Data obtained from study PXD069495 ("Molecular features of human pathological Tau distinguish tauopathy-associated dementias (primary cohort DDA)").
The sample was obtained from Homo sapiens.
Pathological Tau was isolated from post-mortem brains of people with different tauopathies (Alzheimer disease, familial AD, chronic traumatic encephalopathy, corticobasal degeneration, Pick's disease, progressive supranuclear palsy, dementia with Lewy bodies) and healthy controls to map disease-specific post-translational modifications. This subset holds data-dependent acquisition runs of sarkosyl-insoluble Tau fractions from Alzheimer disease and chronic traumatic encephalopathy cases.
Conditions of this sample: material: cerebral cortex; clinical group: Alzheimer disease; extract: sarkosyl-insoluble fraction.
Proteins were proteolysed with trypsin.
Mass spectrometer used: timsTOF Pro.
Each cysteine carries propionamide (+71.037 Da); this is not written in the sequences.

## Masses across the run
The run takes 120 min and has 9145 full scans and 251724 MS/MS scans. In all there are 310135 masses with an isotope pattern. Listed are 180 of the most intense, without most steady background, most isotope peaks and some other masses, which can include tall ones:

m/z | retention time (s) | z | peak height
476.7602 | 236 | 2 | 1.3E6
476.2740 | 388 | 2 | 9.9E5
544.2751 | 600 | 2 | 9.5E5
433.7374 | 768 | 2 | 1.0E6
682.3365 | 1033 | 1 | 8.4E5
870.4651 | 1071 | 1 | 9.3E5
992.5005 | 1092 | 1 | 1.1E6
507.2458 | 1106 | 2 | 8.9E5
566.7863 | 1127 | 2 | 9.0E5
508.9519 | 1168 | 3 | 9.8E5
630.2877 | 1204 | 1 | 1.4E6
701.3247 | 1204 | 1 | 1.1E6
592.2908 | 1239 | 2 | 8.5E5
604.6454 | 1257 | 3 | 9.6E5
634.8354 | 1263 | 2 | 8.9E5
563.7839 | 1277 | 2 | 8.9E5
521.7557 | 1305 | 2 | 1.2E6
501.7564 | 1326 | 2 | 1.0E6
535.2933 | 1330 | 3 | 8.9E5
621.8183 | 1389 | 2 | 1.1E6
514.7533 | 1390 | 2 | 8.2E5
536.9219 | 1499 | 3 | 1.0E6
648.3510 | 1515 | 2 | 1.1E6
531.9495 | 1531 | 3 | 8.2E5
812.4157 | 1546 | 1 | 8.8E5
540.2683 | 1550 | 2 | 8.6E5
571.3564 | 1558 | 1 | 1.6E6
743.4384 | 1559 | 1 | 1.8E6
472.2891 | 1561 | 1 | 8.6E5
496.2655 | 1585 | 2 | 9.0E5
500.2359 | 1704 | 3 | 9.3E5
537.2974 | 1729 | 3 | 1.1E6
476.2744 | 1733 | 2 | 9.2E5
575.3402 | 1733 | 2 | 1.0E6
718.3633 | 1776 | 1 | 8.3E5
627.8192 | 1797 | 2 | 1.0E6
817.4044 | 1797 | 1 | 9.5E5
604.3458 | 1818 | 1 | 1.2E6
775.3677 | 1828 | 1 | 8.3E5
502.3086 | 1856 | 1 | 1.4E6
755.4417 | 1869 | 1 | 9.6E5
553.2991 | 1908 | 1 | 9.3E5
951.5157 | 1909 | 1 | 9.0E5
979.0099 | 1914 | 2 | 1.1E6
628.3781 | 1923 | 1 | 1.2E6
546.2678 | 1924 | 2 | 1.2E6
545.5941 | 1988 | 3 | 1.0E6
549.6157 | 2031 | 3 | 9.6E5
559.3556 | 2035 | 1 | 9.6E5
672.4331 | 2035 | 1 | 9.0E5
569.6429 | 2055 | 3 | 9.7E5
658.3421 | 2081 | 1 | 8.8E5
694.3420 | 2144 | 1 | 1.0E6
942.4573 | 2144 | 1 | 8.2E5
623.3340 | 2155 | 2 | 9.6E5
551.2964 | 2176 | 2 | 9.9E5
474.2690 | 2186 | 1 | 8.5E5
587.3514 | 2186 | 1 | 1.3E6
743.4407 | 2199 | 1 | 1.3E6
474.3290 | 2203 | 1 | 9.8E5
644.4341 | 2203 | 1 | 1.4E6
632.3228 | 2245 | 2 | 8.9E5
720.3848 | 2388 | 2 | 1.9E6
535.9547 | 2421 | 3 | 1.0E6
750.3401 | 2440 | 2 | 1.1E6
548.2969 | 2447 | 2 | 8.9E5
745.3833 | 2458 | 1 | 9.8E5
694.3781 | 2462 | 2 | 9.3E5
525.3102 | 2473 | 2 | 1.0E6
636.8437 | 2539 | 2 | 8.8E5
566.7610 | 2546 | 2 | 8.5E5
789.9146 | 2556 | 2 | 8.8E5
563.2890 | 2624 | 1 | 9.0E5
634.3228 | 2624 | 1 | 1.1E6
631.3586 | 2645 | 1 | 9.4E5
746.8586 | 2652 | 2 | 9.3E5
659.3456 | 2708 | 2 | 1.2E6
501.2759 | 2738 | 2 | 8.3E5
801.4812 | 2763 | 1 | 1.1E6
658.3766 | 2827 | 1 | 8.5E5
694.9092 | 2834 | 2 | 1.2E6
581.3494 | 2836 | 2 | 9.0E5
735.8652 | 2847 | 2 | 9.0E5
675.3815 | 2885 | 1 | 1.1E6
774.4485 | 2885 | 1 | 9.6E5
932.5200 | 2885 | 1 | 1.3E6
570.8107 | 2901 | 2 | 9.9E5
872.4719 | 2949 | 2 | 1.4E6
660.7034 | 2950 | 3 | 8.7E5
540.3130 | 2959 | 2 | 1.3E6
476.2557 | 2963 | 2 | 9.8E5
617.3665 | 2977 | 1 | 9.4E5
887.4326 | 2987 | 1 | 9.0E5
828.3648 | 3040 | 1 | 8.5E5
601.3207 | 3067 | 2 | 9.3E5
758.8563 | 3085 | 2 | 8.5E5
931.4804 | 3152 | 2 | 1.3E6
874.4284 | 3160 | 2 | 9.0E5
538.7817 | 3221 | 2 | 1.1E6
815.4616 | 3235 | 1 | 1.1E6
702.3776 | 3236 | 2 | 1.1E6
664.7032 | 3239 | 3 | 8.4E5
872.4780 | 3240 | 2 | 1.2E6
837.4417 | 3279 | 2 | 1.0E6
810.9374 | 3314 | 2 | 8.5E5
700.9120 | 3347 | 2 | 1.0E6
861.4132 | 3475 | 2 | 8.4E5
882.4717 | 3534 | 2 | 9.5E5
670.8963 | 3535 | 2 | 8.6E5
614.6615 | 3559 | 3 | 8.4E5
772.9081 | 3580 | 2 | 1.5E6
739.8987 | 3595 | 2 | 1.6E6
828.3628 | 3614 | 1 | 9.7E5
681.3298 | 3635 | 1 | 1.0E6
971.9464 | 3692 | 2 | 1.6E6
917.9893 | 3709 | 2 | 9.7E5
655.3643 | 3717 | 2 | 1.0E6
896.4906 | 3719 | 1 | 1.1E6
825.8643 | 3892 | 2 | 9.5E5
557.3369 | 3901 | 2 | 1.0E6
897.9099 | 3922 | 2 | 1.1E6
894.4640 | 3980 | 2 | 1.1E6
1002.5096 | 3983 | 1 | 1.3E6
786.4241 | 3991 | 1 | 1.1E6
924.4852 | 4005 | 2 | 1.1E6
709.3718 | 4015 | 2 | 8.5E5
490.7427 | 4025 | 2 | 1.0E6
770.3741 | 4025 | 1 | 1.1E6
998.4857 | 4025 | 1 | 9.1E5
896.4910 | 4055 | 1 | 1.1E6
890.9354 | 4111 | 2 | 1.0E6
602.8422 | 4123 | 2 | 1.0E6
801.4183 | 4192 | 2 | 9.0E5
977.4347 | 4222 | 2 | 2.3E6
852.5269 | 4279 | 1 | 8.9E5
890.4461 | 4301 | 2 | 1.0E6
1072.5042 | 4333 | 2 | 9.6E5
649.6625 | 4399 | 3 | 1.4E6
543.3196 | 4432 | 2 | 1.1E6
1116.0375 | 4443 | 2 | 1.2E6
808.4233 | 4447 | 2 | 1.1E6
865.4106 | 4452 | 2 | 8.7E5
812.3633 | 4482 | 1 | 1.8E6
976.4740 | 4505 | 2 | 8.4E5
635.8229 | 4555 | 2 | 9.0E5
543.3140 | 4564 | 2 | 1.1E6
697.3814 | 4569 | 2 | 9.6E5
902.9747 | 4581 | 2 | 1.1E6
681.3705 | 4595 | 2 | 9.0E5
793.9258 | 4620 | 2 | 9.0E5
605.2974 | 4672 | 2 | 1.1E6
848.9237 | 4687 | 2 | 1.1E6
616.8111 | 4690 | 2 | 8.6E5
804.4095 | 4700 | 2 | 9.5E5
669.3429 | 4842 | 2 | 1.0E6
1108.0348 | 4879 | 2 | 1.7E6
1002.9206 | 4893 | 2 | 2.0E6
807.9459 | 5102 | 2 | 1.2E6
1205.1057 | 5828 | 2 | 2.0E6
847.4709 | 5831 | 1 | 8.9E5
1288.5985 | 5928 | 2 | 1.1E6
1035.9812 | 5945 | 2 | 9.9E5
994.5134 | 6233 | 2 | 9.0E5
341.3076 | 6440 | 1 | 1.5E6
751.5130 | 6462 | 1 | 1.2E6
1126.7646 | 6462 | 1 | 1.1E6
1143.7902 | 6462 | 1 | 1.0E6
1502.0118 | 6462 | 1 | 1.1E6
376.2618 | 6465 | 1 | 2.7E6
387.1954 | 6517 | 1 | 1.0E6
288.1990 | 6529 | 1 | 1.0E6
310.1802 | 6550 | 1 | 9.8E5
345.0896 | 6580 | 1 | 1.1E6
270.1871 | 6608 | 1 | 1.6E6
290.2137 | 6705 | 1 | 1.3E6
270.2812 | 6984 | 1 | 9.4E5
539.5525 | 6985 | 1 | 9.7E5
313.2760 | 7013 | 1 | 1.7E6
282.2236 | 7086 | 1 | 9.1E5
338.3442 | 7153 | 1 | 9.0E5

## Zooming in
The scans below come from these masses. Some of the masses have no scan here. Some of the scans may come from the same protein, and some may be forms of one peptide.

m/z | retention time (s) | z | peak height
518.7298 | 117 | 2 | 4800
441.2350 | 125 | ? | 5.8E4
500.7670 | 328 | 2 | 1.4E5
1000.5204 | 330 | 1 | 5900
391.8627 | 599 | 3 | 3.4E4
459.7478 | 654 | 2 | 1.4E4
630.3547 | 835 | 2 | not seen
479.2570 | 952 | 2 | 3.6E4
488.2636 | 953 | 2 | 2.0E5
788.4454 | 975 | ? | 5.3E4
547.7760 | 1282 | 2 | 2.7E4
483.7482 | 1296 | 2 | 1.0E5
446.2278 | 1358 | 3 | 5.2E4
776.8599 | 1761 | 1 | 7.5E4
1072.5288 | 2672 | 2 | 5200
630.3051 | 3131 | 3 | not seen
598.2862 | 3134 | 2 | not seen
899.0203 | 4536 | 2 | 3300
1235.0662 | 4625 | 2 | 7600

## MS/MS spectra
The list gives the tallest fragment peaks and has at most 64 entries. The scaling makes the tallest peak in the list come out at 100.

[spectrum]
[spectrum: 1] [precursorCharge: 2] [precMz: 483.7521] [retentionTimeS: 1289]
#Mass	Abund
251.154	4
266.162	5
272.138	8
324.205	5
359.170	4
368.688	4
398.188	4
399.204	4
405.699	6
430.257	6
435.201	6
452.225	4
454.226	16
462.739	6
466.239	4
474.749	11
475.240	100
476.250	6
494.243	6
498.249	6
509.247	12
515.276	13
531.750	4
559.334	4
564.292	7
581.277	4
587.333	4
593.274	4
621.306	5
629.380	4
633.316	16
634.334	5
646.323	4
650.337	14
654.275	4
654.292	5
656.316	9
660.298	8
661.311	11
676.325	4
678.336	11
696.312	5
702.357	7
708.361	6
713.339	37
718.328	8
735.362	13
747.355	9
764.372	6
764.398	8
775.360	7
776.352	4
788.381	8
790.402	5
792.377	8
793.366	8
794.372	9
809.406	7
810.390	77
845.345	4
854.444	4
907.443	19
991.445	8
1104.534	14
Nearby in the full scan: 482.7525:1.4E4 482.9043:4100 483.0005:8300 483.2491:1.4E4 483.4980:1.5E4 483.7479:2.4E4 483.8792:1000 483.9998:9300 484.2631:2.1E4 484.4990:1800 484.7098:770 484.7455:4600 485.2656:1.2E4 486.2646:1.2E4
Peptide: RPGFGYGGR 99%
Peak assignments: parent-NH3²⁺ at 475.240, y_8 at 810.390, y_7 at 713.339, a_6 at 650.337, b_7 at 735.362, b_5 at 515.276, y_5 at 509.247, b_6 at 678.336, parent-H2O²⁺ at 474.749, b_6-NH3 at 661.311, y_6 at 656.316, b_8 at 792.377, b_7-NH3 at 718.328, y_8-NH3 at 793.366, y_3-NH3 at 272.138, b_8-NH3 at 775.360, b_5-NH3 at 498.249, y_8²⁺ at 405.699, y_4-NH3 at 435.201, y_7-NH3 at 696.312, y_4 at 452.225, int(PGFG) at 359.170

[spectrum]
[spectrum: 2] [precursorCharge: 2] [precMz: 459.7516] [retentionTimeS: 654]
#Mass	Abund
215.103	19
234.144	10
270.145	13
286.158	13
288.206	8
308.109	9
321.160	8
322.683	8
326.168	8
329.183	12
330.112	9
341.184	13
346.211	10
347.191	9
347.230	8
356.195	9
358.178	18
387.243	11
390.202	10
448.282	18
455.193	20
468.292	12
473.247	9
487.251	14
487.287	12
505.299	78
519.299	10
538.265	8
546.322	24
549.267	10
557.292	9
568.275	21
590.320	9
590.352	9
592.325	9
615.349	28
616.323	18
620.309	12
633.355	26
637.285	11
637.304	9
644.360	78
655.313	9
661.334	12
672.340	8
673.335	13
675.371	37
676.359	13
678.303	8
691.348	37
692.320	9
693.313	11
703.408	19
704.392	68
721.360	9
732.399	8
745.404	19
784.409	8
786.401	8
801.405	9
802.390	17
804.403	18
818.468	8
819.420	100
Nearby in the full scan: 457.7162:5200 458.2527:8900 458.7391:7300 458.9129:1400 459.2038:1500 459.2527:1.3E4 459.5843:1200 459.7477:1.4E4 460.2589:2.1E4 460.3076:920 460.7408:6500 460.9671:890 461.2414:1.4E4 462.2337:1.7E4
Peptide: VDAQGTLSK 99%
Peak assignments: y_8 at 819.420, y_5 at 505.299, y_7 at 704.392, y_6-H2O at 615.349, y_6 at 633.355, b_2 at 215.103, y_6-NH3 at 616.323, y_4 at 448.282, y_8-NH3 at 802.390, y_5-H2O at 487.287, y_2 at 234.144, y_8-H2O at 801.405, y_3 at 347.230

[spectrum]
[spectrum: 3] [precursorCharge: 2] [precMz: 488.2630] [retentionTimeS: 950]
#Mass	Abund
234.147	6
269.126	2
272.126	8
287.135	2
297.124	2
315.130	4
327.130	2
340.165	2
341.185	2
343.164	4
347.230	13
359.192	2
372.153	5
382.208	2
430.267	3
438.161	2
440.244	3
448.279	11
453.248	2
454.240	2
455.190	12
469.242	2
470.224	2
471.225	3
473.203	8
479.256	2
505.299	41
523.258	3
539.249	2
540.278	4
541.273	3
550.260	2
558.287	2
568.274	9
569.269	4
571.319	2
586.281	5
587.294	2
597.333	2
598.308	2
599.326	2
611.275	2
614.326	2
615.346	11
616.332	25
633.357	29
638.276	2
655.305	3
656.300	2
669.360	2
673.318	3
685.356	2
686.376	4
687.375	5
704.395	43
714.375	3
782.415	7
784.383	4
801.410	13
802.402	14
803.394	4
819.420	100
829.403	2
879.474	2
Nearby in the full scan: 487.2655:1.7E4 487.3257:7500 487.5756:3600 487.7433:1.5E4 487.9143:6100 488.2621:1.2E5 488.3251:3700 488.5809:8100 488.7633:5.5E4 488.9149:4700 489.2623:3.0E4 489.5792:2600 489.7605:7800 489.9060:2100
Compared with scan 2, this peptide measures about 57.02 Da heavier. Shared peaks include that scan's y_2, y_3, y_4, y_5, y_6, y_7 and y_8. Moved by the same mass: scan 2's b_2 to 272.126 (b_3 here).
Peptide: GVDAQGTLSK 99%
Peak assignments: y_8 at 819.420, y_7 at 704.395, y_5 at 505.299, y_6 at 633.357, y_6-NH3 at 616.332, y_8-NH3 at 802.402, y_3 at 347.230, y_8-H2O at 801.410, y_6-H2O at 615.346, y_4 at 448.279, b_3 at 272.126, y_2 at 234.147, int(DAQG) at 372.153, y_7-NH3 at 687.375, y_7-H2O at 686.376, b_4 at 343.164, int(DAQ) at 315.130, y_4-H2O at 430.267, b_5 at 471.225, b_7-H2O at 611.275, int(QGT-H2O) at 269.126, int(GTLS) at 359.192, int(QGT) at 287.135, b_9 at 829.403, parent-H2O²⁺ at 479.256

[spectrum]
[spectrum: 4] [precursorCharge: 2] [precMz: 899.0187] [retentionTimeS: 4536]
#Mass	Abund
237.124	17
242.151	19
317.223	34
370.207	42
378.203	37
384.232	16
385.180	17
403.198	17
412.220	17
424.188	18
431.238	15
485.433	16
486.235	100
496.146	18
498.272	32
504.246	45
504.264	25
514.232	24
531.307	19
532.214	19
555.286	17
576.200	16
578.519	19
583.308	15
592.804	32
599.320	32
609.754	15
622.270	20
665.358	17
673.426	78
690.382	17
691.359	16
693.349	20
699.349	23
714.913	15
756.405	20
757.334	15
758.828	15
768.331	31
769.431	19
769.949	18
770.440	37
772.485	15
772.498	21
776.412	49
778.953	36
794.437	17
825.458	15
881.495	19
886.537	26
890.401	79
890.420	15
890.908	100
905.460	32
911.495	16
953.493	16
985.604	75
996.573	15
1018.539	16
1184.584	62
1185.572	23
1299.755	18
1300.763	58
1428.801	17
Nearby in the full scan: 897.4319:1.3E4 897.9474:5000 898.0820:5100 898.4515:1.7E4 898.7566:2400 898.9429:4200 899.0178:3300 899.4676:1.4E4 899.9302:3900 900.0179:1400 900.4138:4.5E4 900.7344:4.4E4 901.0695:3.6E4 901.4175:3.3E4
Peptide: IQQQGGSIVNVGSIVGLK 99%
Peak assignments: y_7 at 673.426, y_10 at 985.604, b_3 at 370.207, y_3 at 317.223, b_4 at 498.272, y_9 at 886.537, b_7 at 699.349, y_8 at 772.498, b_2 at 242.151, y_16-H2O²⁺ at 769.431, y_14 at 1299.755, b_5 at 555.286, b_9 at 911.495

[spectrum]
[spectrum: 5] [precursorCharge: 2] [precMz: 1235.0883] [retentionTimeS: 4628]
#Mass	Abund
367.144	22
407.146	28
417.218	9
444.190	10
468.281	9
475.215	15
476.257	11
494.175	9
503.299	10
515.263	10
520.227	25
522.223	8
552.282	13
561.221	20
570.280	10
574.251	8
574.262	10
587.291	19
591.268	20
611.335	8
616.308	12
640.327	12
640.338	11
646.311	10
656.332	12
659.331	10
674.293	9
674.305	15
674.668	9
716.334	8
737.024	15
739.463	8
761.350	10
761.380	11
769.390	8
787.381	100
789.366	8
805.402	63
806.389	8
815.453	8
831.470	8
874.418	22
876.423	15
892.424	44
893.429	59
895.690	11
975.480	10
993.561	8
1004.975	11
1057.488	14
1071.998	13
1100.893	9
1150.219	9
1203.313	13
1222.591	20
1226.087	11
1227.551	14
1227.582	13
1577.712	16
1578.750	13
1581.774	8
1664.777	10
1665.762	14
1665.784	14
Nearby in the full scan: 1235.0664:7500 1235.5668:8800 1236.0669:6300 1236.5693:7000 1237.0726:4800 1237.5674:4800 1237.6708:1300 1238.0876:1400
Peptide: TCMIATISPGMASCENTLNTLR 90%
Peak assignments: b_7-H2O at 787.381, b_7 at 805.402, b_8 at 892.424, b_3 at 407.146, b_4 at 520.227, b_8-H2O at 874.418, b_5 at 591.268, y_14 at 1577.712, b_6-H2O at 674.305, y_15 13C at 1665.784, parent-H2O²⁺ at 1226.087, y_4 at 503.299, y_15 at 1664.777, int(PGMAS) at 444.190, y_18²⁺ at 975.480, int(MIAT) at 417.218, y_14²⁺ at 789.366, y_7 at 831.470

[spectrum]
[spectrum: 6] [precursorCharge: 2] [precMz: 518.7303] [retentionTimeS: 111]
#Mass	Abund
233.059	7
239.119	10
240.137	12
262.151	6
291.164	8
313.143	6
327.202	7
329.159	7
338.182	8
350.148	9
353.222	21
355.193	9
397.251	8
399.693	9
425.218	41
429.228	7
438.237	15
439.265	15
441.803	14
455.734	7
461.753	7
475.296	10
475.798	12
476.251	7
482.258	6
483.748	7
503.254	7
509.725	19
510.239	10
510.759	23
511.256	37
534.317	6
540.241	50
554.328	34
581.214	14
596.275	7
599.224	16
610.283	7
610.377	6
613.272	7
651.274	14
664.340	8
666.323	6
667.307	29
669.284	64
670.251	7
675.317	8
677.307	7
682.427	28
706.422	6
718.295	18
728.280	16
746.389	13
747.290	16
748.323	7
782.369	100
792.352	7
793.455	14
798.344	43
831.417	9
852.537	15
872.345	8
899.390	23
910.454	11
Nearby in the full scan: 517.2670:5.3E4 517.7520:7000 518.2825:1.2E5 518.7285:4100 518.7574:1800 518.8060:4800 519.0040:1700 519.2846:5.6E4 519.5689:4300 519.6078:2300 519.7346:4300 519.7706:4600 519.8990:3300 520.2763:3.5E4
Peptide: HTMGGDFSGK 99%
Peak assignments: y_8 at 798.344, y_7 at 667.307, y_9 at 899.390, parent-H2O²⁺ at 509.725, b_6 at 599.224, b_7-H2O at 728.280, y_4 at 438.237, b_6-H2O at 581.214, y_3 at 291.164, b_9-H2O at 872.345, y_6 at 610.283

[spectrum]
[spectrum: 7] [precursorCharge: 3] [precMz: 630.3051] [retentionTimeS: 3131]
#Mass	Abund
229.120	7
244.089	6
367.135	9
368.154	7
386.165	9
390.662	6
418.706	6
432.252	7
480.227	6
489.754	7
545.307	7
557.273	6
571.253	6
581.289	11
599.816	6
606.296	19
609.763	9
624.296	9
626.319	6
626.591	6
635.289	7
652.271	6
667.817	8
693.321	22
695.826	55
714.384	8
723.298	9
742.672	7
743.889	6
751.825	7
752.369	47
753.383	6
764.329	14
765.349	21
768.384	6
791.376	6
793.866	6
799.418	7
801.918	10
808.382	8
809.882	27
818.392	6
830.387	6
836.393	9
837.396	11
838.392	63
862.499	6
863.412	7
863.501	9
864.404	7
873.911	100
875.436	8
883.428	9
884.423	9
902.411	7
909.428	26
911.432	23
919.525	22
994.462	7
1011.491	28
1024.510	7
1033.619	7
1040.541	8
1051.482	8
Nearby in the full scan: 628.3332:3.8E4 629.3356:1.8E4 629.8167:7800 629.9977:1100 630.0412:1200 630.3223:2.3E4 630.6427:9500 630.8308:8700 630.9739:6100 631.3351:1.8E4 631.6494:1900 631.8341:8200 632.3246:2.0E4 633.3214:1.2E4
Peptide: AAAGDLGGDHLAFSCDVAK 99%
Peak assignments: y_17²⁺ at 873.911, y_16²⁺ at 838.392, y_13²⁺ at 695.826, y_14²⁺ at 752.369, y_15²⁺ at 809.882, y_18²⁺ at 909.428, y_8 at 911.432, y_6 at 693.321, y_5 at 606.296, y_10²⁺ at 581.289, b_5 at 386.165, int(GGDH) at 367.135, parent-H2O³⁺ at 624.296, y_4 at 432.252, b_5-H2O at 368.154, int(DL) at 229.120, y_9 at 1024.510

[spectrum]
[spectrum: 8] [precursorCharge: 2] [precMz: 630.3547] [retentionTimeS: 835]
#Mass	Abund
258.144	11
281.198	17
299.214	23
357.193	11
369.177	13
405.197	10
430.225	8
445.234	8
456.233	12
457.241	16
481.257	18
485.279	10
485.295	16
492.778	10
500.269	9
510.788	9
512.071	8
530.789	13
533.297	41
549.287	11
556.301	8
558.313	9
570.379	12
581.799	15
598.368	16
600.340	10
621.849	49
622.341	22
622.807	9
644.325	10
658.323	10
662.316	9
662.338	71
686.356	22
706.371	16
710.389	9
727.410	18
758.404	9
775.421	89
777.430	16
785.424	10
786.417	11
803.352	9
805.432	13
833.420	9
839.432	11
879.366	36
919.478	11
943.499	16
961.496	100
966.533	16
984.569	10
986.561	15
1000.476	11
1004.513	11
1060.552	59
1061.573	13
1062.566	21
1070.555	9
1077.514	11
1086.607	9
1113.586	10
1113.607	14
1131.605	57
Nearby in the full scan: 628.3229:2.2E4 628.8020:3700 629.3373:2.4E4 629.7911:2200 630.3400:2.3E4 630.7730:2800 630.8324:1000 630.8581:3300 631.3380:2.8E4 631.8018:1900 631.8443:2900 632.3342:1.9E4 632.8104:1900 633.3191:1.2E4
Peptide: KAVWLEKEEK 99%
Peak assignments: y_7 at 961.496, y_6 at 775.421, y_5 at 662.338, y_8 at 1060.552, y_9 at 1131.605, parent-NH3²⁺ at 621.849, y_4 at 533.297, b_3 at 299.214, b_6 at 727.410, y_7²⁺ at 481.257, b_3-H2O at 281.198, b_5 at 598.368, y_7-H2O at 943.499, b_4 at 485.295, b_8-H2O at 966.533, y_8²⁺ at 530.789, a_5 at 570.379, y_2-H2O at 258.144, int(AVW) at 357.193, y_5-H2O at 644.325, b_9 at 1113.586, b_8²⁺ at 492.778, y_3 at 405.197, b_8 at 984.569, b_6-NH3 at 710.389, int(LEKE) at 500.269, y_6-NH3 at 758.404

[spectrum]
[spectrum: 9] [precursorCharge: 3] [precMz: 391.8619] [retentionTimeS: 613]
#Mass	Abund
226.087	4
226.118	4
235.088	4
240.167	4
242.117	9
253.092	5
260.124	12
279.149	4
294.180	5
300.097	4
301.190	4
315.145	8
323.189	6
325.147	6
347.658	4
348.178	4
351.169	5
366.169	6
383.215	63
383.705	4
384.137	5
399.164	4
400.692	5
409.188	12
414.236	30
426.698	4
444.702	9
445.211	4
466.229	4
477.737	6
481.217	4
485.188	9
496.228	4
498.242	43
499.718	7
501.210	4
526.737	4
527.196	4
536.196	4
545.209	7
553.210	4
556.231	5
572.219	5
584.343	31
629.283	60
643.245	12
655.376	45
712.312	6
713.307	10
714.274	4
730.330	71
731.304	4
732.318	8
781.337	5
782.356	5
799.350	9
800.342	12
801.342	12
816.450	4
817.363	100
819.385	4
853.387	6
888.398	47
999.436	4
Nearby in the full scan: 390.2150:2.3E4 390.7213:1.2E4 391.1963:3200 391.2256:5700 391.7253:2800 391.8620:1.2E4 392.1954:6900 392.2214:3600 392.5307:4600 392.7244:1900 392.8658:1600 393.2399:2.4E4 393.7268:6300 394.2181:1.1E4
Peptide: LATASTMDHAR 99%
Peak assignments: y_7 at 817.363, y_6 at 730.330, y_3 at 383.215, y_5 at 629.283, y_8 at 888.398, y_4 at 498.242, y_7²⁺ at 409.188, int(TAS) at 260.124, y_7-NH3 at 800.342, y_7-NH3 13C at 801.342, y_6-NH3 at 713.307, y_7-H2O at 799.350, y_8²⁺ at 444.702, y_5²⁺ at 315.145, int(DH) at 253.092, int(MDH) at 384.137, y_4-NH3 at 481.217

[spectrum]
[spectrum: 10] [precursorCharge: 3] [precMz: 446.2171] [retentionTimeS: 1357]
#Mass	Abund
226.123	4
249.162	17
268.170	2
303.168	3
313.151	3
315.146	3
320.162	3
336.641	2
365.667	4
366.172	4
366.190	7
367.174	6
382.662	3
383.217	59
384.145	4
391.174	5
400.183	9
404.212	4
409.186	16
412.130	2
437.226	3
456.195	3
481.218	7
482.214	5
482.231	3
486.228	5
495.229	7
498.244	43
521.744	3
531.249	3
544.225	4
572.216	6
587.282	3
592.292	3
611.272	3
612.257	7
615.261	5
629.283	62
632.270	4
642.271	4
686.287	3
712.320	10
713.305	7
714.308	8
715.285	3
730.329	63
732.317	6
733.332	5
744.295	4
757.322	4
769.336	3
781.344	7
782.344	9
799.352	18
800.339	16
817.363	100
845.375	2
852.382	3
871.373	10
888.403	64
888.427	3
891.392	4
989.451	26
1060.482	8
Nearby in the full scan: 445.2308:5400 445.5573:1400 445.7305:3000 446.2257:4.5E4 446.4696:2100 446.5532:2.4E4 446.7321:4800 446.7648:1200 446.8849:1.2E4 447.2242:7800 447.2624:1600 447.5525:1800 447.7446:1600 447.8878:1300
Against scan 9, the neutral mass is about 163.07 Da heavier. The peaks in common include that scan's y_3, y_4, y_5, y_5²⁺, y_6, y_7, y_7²⁺ and y_8.
Peptide: YLATASTMDHAR 99%
Peak assignments: y_7 at 817.363, y_8 at 888.403, y_6 at 730.329, y_5 at 629.283, y_3 at 383.217, y_4 at 498.244, y_9 at 989.451, y_7-H2O at 799.352, a_2 at 249.162, y_7²⁺ at 409.186, y_7-NH3 at 800.339, y_8-NH3 at 871.373, y_6-H2O at 712.320, y_7-H2O²⁺ at 400.183, y_10 at 1060.482, y_4-NH3 at 481.218, y_6-NH3 at 713.305, y_5-NH3 at 612.257, y_9²⁺ at 495.229, y_3-NH3 at 366.190, y_9-H2O²⁺ at 486.228, y_6²⁺ at 365.667, y_5-H2O at 611.272, y_5²⁺ at 315.146, y_10-H2O²⁺ at 521.744

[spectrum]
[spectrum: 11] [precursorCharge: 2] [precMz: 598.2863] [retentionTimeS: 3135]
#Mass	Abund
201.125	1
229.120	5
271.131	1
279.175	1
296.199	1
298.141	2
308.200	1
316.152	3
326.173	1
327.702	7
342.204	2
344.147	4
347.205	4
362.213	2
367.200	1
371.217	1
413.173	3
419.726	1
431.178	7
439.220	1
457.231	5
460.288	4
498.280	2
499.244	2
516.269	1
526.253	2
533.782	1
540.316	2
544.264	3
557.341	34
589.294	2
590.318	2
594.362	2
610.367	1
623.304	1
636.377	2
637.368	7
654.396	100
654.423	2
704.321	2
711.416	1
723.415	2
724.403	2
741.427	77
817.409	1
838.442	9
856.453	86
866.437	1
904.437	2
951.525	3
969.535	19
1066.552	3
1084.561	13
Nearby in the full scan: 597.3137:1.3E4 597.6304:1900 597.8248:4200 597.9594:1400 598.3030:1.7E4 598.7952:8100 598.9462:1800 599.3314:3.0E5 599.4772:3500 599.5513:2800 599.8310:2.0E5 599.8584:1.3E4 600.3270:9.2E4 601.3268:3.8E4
Peptide: SGFSLDN(+0.98)GELR 75%; something else 25%
Peak assignments: y_6-NH3²⁺ at 344.147, y_9²⁺ at 526.253, y_6 at 704.321, y_8 at 904.437, y_5 at 589.294, y_7 at 817.409

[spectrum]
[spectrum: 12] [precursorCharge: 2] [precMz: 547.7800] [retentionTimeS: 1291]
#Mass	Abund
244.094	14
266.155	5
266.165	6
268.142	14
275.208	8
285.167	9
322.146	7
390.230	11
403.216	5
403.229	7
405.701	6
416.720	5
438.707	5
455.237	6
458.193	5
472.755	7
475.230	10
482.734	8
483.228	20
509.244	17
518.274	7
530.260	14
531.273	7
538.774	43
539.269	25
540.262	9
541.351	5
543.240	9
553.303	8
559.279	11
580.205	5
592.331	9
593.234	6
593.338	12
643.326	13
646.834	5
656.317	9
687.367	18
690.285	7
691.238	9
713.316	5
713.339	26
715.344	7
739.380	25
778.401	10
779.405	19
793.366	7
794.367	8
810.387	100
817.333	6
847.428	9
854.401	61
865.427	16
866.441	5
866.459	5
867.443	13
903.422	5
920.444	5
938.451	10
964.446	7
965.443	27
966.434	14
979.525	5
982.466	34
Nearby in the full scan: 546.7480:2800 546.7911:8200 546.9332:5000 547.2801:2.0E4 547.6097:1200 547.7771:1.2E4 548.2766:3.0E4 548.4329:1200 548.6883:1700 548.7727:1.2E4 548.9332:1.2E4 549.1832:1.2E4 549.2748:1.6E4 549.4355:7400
Compared with scan 1, the neutral mass is about 128.06 Da heavier. The peaks in common include scan 1's y_5, y_6, y_7, y_8 and y_8²⁺. Moved by the same mass: that scan's b_5 to 643.326 (b_6 here), b_8 to 920.444 (b_9 here).
Peptide: QRPGFGYGGR 99%
Peak assignments: y_8 at 810.387, parent-H2O²⁺ at 538.774, y_7 at 713.339, parent-NH3²⁺ at 539.269, y_5 at 509.244, b_2-NH3 at 268.142, b_6 at 643.326, y_9-NH3²⁺ at 475.230, y_6 at 656.317, b_2 at 285.167, y_8-NH3 13C at 794.367, y_8-NH3 at 793.366, y_8²⁺ at 405.701, b_9-NH3 at 903.422, b_9 at 920.444

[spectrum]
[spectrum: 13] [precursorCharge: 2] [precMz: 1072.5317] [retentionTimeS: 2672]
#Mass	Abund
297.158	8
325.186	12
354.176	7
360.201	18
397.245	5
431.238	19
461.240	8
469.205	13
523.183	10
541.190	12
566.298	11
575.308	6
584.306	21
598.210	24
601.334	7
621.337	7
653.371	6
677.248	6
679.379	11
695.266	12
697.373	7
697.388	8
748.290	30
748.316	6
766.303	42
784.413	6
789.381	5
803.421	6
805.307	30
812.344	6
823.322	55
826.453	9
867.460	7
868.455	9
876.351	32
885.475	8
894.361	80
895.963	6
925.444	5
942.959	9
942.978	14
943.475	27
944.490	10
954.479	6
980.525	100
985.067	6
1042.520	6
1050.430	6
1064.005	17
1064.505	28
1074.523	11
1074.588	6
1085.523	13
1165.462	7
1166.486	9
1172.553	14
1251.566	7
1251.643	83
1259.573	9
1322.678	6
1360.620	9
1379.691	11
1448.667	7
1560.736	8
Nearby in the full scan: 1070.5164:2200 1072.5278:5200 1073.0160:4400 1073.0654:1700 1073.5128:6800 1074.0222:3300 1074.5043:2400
Peptide: STAPQVLSTSSPAQQAENEAK 90%
Peak assignments: parent-NH3²⁺ 13C at 1064.505, y_18²⁺ 13C at 943.475, b_6 at 584.306, parent-NH3²⁺ at 1064.005, y_11 at 1172.553, y_18²⁺ at 942.978, y_10 at 1085.523, b_6-H2O at 566.298, b_7-H2O at 679.379, b_9-NH3 at 868.455, y_13 at 1360.620, y_12 at 1259.573, b_7 at 697.388, b_9 at 885.475, y_4 at 461.240, y_15 at 1560.736, b_9-H2O at 867.460, b_10-H2O at 954.479, b_11-NH3 at 1042.520, b_8 at 784.413, y_7 at 789.381

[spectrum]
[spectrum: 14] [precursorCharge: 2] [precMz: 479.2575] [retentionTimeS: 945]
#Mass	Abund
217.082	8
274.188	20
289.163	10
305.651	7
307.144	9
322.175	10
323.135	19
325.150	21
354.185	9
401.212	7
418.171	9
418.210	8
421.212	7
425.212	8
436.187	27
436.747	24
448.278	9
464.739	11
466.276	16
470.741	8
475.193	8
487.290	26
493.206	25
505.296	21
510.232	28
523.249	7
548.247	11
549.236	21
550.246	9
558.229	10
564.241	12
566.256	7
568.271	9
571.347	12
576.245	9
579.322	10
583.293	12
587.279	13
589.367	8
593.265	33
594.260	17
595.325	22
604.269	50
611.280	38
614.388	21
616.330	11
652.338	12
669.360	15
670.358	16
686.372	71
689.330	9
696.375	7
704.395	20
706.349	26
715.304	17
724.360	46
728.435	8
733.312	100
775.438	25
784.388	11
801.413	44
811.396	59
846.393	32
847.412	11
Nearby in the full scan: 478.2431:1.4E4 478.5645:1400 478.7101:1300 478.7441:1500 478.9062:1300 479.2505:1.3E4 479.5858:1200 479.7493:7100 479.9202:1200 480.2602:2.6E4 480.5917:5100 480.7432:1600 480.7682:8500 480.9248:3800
Relative to scan 3, the neutral mass is about 18.01 Da lighter. The peaks in common include scan 3's y_4, y_5 and y_7. Shifted by that mass: scan 3's b_4 to 325.150, b_9 to 811.396, y_8 to 801.413.
Peptide: GVD(-18.01)AQGTLSK 90%
Peak assignments: b_9 at 811.396, b_8 at 724.360, y_8 at 801.413, b_7 at 611.280, b_7-H2O at 593.265, b_6 at 510.232, b_5-NH3 at 436.187, y_5-H2O at 487.290, b_8-H2O at 706.349, b_6-NH3 at 493.206, b_4 at 325.150, y_5 at 505.296, y_7 at 704.395, y_6-NH3 at 616.330, y_8-NH3 at 784.388, y_4 at 448.278, b_4-H2O at 307.144, parent-NH3²⁺ at 470.741, y_8²⁺ at 401.212

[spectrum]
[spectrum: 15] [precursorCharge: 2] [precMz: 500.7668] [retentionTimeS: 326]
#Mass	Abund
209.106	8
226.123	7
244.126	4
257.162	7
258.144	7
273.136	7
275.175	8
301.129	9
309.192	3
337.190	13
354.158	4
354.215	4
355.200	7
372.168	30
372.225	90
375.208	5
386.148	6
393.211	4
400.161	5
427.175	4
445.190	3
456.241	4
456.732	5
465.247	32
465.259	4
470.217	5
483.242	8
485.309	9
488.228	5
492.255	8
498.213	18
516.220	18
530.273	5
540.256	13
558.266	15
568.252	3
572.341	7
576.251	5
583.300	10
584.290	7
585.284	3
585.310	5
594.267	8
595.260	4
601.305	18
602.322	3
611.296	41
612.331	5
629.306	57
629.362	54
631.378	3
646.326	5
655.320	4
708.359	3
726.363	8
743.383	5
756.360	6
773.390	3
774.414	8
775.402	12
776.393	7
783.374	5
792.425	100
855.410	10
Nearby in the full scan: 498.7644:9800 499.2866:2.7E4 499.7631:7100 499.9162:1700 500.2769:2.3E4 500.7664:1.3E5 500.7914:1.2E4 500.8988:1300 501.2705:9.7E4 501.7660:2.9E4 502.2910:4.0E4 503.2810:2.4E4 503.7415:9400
Peptide: AHYGSLPQK 99%
Peak assignments: y_7 at 792.425, y_3 at 372.225, b_6 at 629.306, y_6 at 629.362, b_6-H2O at 611.296, y_8²⁺ at 465.247, b_3 at 372.168, b_5 at 516.220, b_5-H2O at 498.213, y_7-NH3 at 775.402, y_4 at 485.309, int(HY) at 301.129, parent-NH3²⁺ at 492.255, y_2 at 275.175, b_2 at 209.106, y_7-H2O at 774.414, b_7 at 726.363, y_5 at 572.341, y_2-NH3 at 258.144, y_3-NH3 at 355.200, int(HY-CO) at 273.136, y_2-H2O at 257.162, y_6-NH3 at 612.331, a_5 at 488.228, y_8-NH3²⁺ at 456.732, b_3-H2O at 354.158, y_3-H2O at 354.215, y_8-H2O²⁺ at 456.241

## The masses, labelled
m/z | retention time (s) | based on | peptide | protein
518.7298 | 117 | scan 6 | HTMGGDFSGK | KIF2A
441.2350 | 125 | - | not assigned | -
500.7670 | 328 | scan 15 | AHYGSLPQK | MBP
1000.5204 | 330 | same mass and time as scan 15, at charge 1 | AHYGSLPQK | MBP
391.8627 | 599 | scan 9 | LATASTMDHAR | MBP
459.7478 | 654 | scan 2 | VDAQGTLSK | MBP
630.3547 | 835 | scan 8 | KAVWLEKEEK | MAP7D1
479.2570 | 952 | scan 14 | GVD(-18.01)AQGTLSK | MBP
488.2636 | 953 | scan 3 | GVDAQGTLSK | MBP
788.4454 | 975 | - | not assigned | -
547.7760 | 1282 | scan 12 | QRPGFGYGGR | MBP
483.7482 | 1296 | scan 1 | RPGFGYGGR | MBP
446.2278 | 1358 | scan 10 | YLATASTMDHAR | MBP
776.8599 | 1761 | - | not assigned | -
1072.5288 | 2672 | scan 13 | STAPQVLSTSSPAQQAENEAK | NSFL1C
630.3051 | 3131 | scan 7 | AAAGDLGGDHLAFSCDVAK | CBR4
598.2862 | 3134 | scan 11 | SGFSLDN(+0.98)GELR (uncertain) | NSFL1C, if the peptide is right
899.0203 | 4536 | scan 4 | IQQQGGSIVNVGSIVGLK | CBR4
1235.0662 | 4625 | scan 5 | TCMIATISPGMASCENTLNTLR | KIF2A

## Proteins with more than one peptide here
- Scans 1, 2, 3, 9, 10, 12, 14 and 15: 7 peptides of Myelin basic protein (MBP, P02686). These scans cover residues 148-159, 201-209, 255-264 and 277-286 of its 304 residues.
- Scans 4 and 7: 2 peptides of 3-oxoacyl-[acyl-carrier-protein] reductase (CBR4, Q8N4T8). These scans cover residues 41-59 and 123-140 of its 237 residues.
- Scans 5 and 6: 2 peptides of Kinesin-like protein KIF2A (KIF2A, O00139). These scans cover residues 321-330 and 524-545 of its 706 residues.